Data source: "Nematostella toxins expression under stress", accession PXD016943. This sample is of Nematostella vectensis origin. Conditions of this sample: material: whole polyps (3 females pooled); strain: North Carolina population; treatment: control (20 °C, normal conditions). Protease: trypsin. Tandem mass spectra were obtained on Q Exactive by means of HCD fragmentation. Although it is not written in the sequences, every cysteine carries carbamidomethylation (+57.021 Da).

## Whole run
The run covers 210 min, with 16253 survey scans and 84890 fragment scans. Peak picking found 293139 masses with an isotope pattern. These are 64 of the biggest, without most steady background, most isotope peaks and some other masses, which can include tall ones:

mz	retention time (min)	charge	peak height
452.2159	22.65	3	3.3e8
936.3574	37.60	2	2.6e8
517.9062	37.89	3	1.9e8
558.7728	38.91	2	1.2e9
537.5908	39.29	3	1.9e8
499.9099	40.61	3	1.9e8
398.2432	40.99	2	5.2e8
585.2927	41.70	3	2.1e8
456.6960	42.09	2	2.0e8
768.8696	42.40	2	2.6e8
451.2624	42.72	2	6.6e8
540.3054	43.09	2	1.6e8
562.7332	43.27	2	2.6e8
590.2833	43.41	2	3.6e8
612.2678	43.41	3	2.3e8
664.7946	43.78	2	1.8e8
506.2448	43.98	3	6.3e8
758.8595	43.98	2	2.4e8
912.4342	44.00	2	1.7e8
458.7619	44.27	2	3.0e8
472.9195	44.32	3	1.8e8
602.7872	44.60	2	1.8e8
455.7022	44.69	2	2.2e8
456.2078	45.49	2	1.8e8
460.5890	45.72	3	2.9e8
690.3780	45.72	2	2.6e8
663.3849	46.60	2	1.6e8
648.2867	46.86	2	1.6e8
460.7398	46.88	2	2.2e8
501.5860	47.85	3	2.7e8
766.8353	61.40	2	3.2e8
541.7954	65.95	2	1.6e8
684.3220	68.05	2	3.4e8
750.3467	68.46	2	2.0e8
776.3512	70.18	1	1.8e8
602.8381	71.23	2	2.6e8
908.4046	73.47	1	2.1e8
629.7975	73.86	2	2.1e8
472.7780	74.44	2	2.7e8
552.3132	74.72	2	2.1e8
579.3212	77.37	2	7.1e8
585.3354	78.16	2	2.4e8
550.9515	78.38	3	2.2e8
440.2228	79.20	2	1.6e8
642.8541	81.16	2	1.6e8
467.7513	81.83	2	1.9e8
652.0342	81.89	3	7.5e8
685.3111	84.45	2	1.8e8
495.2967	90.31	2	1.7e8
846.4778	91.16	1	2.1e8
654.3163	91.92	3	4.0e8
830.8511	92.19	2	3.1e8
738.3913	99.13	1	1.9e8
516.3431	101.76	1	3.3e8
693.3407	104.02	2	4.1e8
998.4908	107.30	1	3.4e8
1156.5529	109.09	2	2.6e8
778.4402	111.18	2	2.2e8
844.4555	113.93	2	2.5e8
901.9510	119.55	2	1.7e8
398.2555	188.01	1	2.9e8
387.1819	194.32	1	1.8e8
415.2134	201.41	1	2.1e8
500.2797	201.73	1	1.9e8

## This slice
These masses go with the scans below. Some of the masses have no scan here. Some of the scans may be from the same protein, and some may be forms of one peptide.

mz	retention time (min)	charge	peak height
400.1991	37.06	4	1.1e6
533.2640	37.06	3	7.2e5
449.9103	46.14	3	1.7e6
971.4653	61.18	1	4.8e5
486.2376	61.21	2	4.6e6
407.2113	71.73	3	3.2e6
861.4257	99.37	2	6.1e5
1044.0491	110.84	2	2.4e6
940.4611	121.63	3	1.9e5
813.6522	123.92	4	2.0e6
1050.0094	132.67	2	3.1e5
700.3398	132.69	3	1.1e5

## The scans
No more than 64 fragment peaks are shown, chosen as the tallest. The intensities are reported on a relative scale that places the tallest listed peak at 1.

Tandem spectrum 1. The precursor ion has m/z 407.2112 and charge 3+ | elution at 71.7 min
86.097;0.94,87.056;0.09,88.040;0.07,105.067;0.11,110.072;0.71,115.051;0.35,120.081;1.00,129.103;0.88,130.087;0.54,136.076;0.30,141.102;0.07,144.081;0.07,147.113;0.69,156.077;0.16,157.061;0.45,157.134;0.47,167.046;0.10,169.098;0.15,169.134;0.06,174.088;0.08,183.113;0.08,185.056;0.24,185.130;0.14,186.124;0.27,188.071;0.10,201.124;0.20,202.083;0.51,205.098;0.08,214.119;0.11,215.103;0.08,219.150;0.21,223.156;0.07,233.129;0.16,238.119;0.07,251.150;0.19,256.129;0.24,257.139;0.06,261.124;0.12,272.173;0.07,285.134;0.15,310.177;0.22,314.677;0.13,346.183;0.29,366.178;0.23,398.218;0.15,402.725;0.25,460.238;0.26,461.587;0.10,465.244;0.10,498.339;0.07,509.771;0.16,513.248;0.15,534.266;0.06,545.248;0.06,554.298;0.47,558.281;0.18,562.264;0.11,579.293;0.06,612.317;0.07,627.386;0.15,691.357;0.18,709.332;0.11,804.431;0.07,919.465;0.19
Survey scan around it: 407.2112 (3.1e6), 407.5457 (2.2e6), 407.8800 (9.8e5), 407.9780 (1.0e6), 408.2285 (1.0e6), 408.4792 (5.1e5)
Ions assigned: 147.113 -> y1+ +K | 310.177 -> y2+ +Y | 554.298 -> y4+ +FP | 691.357 -> y5+ +H | 346.183 -> y5++ | 402.725 -> y6++ +L | 919.465 -> y7+ +D | 460.238 -> y7++ | 509.771 -> y8++ +V | 202.083 -> b2+ +SN | 129.103 -> y1-H2O+ | 130.087 -> y1-NH3+ | 558.281 -> y9-NH3++ | 185.056 -> b2-NH3+ | 174.088 -> a2+ | 186.124 -> int. NV-CO | 214.119 -> int. NV | 215.103 -> int. VD | 223.156 -> int. LH-CO | 233.129 -> int. PY-CO | 251.150 -> int. LH | 257.139 -> int. HF-CO | 261.124 -> int. PY | 285.134 -> int. HF | 366.178 -> int. DLH | 398.218 -> int. LHF | 465.244 -> int. VDLH | 513.248 -> int. DLHF | 545.248 -> int. HFPY | 86.097 -> imm L/I | 87.056 -> imm N | 88.040 -> imm D | 110.072 -> imm H | 120.081 -> imm F | 136.076 -> imm Y
Best hit: SNVDLHFPYK [99%]
From: GST C-terminal domain-containing protein (NEMVEDRAFT_v1g247826, A7SWL2)

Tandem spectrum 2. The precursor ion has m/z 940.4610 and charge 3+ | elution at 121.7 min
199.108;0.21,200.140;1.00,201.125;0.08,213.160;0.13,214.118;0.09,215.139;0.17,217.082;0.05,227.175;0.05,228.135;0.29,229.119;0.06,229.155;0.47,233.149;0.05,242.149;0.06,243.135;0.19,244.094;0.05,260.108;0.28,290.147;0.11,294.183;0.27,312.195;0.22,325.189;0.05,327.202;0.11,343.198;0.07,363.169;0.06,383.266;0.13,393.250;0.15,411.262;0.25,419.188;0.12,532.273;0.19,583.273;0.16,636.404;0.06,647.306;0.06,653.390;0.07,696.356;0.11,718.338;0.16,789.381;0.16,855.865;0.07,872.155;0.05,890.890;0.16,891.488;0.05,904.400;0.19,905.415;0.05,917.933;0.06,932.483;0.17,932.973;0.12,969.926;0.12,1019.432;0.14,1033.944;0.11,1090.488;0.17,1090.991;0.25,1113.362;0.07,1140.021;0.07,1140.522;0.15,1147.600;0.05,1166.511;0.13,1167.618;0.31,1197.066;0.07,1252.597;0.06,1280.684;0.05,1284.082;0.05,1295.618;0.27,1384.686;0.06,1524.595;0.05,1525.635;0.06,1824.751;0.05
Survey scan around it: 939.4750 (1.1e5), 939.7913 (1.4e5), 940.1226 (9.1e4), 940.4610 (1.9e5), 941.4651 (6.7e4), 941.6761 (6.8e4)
Ions assigned: 290.147 -> y2+ +DR | 419.188 -> y3+ +E | 532.273 -> y4+ +I | 647.306 -> y5+ +D | 718.338 -> y6+ +A | 789.381 -> y7+ +A | 904.400 -> y8+ +D | 1019.432 -> y9+ +D | 1166.511 -> y10+ +F | 1524.595 -> y13+ +DQD | 1824.751 -> y16+ +DGK | 1033.944 -> y18++ +EI | 1090.488 -> y19++ +L | 1140.021 -> y20++ +V | 1295.618 -> y23++ +PTL | 228.135 -> b2+ +NL | 325.189 -> b3+ +P | 200.140 -> a2+ | 294.183 -> int. LPT-H2O | 312.195 -> int. LPT | 411.262 -> int. PTLV | 653.390 -> int. PTLVLE | 1090.991 -> y19++ M+1 | 1140.522 -> y20++ M+1
Best hit: NLPTLVLEIDGKDQDFDDAADIEDR with an M+2 precursor [99%]
From: GST C-terminal domain-containing protein (NEMVEDRAFT_v1g247826, A7SWL2)

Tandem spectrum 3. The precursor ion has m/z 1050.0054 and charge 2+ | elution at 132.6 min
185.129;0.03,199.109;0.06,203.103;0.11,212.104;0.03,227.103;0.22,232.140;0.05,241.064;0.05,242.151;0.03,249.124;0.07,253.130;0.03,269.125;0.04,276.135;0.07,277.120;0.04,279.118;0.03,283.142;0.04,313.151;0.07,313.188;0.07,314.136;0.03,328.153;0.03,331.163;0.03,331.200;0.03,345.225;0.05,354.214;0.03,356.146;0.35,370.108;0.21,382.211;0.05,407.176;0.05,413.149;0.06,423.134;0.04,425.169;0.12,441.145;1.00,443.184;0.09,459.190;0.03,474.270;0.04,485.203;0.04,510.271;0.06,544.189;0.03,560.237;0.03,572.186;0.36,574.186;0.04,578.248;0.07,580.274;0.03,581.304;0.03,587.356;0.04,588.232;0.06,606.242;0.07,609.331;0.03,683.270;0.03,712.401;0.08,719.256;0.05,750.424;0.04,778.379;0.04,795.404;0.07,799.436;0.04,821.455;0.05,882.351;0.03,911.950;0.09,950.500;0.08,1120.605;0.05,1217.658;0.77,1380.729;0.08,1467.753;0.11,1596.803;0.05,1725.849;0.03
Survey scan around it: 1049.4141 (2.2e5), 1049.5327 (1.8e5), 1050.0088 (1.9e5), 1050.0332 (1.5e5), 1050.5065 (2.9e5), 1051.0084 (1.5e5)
Ions assigned: 232.140 -> y2+ +GR | 345.225 -> y3+ +L | 474.270 -> y4+ +E | 587.356 -> y5+ +L | 750.424 -> y6+ +Y | 821.455 -> y7+ +A | 950.500 -> y8+ +E | 1120.605 -> y10+ +GI | 1217.658 -> y11+ +P | 609.331 -> y11++ | 1380.729 -> y12+ +Y | 1467.753 -> y13+ +S | 1596.803 -> y14+ +E | 1725.849 -> y15+ +E | 911.950 -> y16++ +P | 277.120 -> b2+ +EF | 882.351 -> b7+ | 485.203 -> b4-H2O+ | 249.124 -> a2+ | 356.146 -> int. PEE | 606.242 -> int. PEESY
Best hit: EFPEESYPGIEAYLELGR [99%]
From: GST C-terminal domain-containing protein (NEMVEDRAFT_v1g247826, A7SWL2)

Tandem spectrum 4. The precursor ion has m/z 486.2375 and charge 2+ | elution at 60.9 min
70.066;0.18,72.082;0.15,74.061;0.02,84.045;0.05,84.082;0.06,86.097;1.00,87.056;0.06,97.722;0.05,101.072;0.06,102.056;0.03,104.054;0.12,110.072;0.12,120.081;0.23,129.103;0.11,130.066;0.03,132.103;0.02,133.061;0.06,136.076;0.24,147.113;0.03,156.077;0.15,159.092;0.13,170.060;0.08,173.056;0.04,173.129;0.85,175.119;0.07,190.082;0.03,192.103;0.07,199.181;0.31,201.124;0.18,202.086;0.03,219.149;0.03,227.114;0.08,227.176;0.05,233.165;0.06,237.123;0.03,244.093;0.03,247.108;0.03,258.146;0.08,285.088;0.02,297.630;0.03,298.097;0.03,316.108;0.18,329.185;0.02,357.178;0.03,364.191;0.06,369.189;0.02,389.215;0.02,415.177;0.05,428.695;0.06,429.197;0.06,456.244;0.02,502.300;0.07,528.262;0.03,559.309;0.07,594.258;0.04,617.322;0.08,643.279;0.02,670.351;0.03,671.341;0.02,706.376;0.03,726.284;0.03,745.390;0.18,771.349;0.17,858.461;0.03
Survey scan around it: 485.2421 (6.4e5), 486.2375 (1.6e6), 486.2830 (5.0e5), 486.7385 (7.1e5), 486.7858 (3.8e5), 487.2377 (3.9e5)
Ions assigned: 156.077 -> y1+ +H | 316.108 -> y2+ +C | 415.177 -> y3+ +V | 528.262 -> y4+ +I | 771.349 -> y7+ +GAD | 201.124 -> b2+ +SL | 258.146 -> b3+ +G | 329.185 -> b4+ +A | 298.097 -> y2-H2O+ | 173.129 -> a2+ | 244.093 -> int. GAD | 357.178 -> int. LGAD | 72.082 -> imm V | 86.097 -> imm L/I | 110.072 -> imm H
Best hit: SLGADIVCH [99%]
From: GST C-terminal domain-containing protein (NEMVEDRAFT_v1g247826, A7SWL2)

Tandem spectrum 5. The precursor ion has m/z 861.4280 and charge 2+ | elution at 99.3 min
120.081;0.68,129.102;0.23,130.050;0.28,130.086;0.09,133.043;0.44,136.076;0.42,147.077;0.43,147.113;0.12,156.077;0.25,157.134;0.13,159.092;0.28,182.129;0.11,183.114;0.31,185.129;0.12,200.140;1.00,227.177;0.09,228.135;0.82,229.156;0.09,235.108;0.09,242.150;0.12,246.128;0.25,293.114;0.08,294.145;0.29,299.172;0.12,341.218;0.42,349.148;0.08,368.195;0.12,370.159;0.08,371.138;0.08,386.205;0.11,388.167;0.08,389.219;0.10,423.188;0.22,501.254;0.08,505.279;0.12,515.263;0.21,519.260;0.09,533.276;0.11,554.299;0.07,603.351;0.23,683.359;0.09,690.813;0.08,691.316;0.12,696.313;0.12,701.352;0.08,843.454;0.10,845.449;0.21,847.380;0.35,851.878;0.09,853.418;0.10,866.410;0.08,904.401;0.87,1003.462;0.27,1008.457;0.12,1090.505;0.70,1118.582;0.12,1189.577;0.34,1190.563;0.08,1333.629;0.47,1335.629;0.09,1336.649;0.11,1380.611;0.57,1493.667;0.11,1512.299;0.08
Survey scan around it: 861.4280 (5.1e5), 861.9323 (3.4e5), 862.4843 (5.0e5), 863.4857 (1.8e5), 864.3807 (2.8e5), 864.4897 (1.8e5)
Ions assigned: 156.077 -> y1+ +H | 847.380 -> y7+ | 904.401 -> y8+ +G | 1003.462 -> y9+ +V | 1090.505 -> y10+ +S | 1336.649 -> y12+ +FV | 185.129 -> b2+ +AI | 299.172 -> b3+ +N | 386.205 -> b4+ +S | 533.276 -> b5+ +F | 1189.577 -> b12+ | 368.195 -> b4-H2O+ | 515.263 -> b5-H2O+ | 157.134 -> a2+ | 505.279 -> a5+ | 120.081 -> imm F | 133.043 -> imm C(cam) | 136.076 -> imm Y
Best hit: AINSFVSVGPGCTIYH [99%]
From: GST C-terminal domain-containing protein (NEMVEDRAFT_v1g247826, A7SWL2)

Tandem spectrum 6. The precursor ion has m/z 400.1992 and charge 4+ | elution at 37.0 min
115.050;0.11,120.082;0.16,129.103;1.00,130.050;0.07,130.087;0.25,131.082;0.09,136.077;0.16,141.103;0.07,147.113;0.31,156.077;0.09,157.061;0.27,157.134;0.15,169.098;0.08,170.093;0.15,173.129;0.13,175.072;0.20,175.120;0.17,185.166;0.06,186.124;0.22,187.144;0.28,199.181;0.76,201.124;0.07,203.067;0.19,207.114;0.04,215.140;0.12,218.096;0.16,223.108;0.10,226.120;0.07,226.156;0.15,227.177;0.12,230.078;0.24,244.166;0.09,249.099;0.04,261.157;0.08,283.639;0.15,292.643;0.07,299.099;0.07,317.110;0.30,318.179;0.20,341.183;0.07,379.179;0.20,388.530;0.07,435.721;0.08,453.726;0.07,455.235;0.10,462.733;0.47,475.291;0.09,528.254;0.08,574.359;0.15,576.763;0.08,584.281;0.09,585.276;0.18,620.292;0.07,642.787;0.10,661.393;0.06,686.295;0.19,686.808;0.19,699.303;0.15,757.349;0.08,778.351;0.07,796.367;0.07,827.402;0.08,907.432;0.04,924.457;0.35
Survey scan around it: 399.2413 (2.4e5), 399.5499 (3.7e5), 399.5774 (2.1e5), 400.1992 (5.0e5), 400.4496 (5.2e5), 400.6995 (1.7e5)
Ions assigned: 147.113 -> y1+ +K | 261.157 -> y2+ +N | 131.082 -> y2++ | 318.179 -> y3+ +G | 455.235 -> y4+ +H | 584.281 -> y5+ +E | 292.643 -> y5++ | 699.303 -> y6+ +D | 827.402 -> y7+ +K | 924.457 -> y8+ +P | 462.733 -> y8++ | 528.254 -> y9++ +M | 585.276 -> y10++ +N | 642.787 -> y11++ +D | 227.177 -> b2+ +LL | 129.103 -> y1-H2O+ | 130.087 -> y1-NH3+ | 283.639 -> y5-H2O++ | 907.432 -> y8-NH3+ | 453.726 -> y8-H2O++ | 576.763 -> y10-NH3++ | 199.181 -> a2+ | 299.099 -> int. SDN-H2O | 317.110 -> int. SDN | 341.183 -> int. PKD
Best hit: LLSDNMPKDEHGNK [99%]
From: GST C-terminal domain-containing protein (NEMVEDRAFT_v1g247826, A7SWL2)

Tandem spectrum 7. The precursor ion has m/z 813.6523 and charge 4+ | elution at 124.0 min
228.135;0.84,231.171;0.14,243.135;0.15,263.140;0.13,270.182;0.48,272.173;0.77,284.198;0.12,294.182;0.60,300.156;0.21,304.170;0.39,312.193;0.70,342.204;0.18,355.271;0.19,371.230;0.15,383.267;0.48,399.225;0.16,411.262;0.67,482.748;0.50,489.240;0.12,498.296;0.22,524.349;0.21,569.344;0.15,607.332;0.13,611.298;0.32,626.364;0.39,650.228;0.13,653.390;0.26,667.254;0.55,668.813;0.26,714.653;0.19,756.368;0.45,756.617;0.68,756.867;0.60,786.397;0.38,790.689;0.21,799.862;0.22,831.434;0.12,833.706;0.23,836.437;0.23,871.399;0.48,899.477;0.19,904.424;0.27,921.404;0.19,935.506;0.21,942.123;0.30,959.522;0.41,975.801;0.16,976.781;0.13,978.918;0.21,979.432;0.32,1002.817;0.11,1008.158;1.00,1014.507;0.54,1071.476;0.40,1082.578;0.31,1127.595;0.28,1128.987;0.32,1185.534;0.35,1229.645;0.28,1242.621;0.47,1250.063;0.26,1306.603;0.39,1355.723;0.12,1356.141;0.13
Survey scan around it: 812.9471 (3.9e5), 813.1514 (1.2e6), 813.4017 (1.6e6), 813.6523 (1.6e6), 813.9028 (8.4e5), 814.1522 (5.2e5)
Ions assigned: 607.332 -> y4+ | 304.170 -> y4++ | 482.748 -> y7++ +IED | 611.298 -> y10++ +AAD | 668.813 -> y11++ +D | 799.862 -> y13++ +FD | 921.404 -> y15++ +QD | 978.918 -> y16++ +D | 1071.476 -> y18++ +GK | 714.653 -> y18+++ | 1128.987 -> y19++ +D | 1185.534 -> y20++ +I | 790.689 -> y20+++ | 1250.063 -> y21++ +E | 833.706 -> y21+++ | 1306.603 -> y22++ +L | 871.399 -> y22+++ | 1356.141 -> y23++ +V | 904.424 -> y23+++ | 942.123 -> y24+++ +L | 975.801 -> y25+++ +T | 1008.158 -> y26+++ +P | 756.368 -> y26++++ | 228.135 -> b2+ +NL | 294.182 -> int. LPT-H2O | 300.156 -> int. ADI | 312.193 -> int. LPT | 342.204 -> int. VLE | 411.262 -> int. PTLV | 524.349 -> int. PTLVL | 653.390 -> int. PTLVLE | 756.617 -> y26++++ M+1 | 756.867 -> y26++++ M+2
Best hit: NLPTLVLEIDGKDQDFDDAADIEDRFER with an M+2 precursor [99%]
From: GST C-terminal domain-containing protein (NEMVEDRAFT_v1g247826, A7SWL2)

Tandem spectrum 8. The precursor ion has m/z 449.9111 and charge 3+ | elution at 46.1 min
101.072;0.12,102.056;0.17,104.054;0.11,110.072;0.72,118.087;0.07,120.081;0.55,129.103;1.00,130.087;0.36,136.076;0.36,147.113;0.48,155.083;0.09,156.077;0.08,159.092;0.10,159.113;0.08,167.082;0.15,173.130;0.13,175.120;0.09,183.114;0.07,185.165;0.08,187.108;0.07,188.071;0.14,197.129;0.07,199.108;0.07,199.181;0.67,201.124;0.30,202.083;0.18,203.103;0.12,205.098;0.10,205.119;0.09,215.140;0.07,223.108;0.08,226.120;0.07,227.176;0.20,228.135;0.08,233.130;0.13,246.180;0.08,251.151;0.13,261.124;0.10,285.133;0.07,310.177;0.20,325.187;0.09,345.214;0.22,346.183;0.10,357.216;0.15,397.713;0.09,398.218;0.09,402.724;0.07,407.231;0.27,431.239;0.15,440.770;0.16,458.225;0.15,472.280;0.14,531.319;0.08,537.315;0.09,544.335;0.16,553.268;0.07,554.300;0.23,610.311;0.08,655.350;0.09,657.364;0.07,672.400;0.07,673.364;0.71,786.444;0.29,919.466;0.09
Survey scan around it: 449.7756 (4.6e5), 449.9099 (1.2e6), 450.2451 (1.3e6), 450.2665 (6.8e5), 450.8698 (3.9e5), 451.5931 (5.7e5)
Relative to scan 1, the neutral mass is about 128.10 Da heavier. The peaks in common include that scan's y1+, y2+, y4+, y5++, y6++ and y7+.
Ions assigned: 147.113 -> y1+ +K | 310.177 -> y2+ +Y | 407.231 -> y3+ +P | 554.300 -> y4+ +F | 346.183 -> y5++ +H | 402.724 -> y6++ +L | 919.466 -> y7+ +D | 610.311 -> y10++ +SNV | 657.364 -> b6+ | 397.713 -> b7++ +H | 129.103 -> y1-H2O+ | 130.087 -> y1-NH3+ | 199.108 -> b2-NH3+ | 398.218 -> int. LHF | 110.072 -> imm H | 120.081 -> imm F | 136.076 -> imm Y
Best hit: KSNVDLHFPYK [99%]
From: GST C-terminal domain-containing protein (NEMVEDRAFT_v1g247826, A7SWL2)

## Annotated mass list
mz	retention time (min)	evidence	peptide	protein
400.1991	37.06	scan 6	LLSDNMPKDEHGNK	GST C-terminal domain-containing protein (A7SWL2)
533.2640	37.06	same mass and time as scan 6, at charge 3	LLSDNMPKDEHGNK	GST C-terminal domain-containing protein (A7SWL2)
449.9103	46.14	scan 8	KSNVDLHFPYK	GST C-terminal domain-containing protein (A7SWL2)
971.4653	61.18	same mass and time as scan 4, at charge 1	SLGADIVCH	GST C-terminal domain-containing protein (A7SWL2)
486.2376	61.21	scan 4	SLGADIVCH	GST C-terminal domain-containing protein (A7SWL2)
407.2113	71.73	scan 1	SNVDLHFPYK	GST C-terminal domain-containing protein (A7SWL2)
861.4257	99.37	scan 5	AINSFVSVGPGCTIYH	GST C-terminal domain-containing protein (A7SWL2)
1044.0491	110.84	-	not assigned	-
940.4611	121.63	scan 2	NLPTLVLEIDGKDQDFDDAADIEDR with an M+2 precursor	GST C-terminal domain-containing protein (A7SWL2)
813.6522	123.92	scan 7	NLPTLVLEIDGKDQDFDDAADIEDRFER with an M+2 precursor	GST C-terminal domain-containing protein (A7SWL2)
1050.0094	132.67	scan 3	EFPEESYPGIEAYLELGR	GST C-terminal domain-containing protein (A7SWL2)
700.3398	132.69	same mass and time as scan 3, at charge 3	EFPEESYPGIEAYLELGR	GST C-terminal domain-containing protein (A7SWL2)

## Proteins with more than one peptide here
- Scans 1, 2, 3, 4, 5, 6, 7 and 8: 8 peptides of GST C-terminal domain-containing protein (NEMVEDRAFT_v1g247826, A7SWL2). These scans cover residues 21-29, 55-93, 105-120, 152-165 and 196-213 of its 252 residues.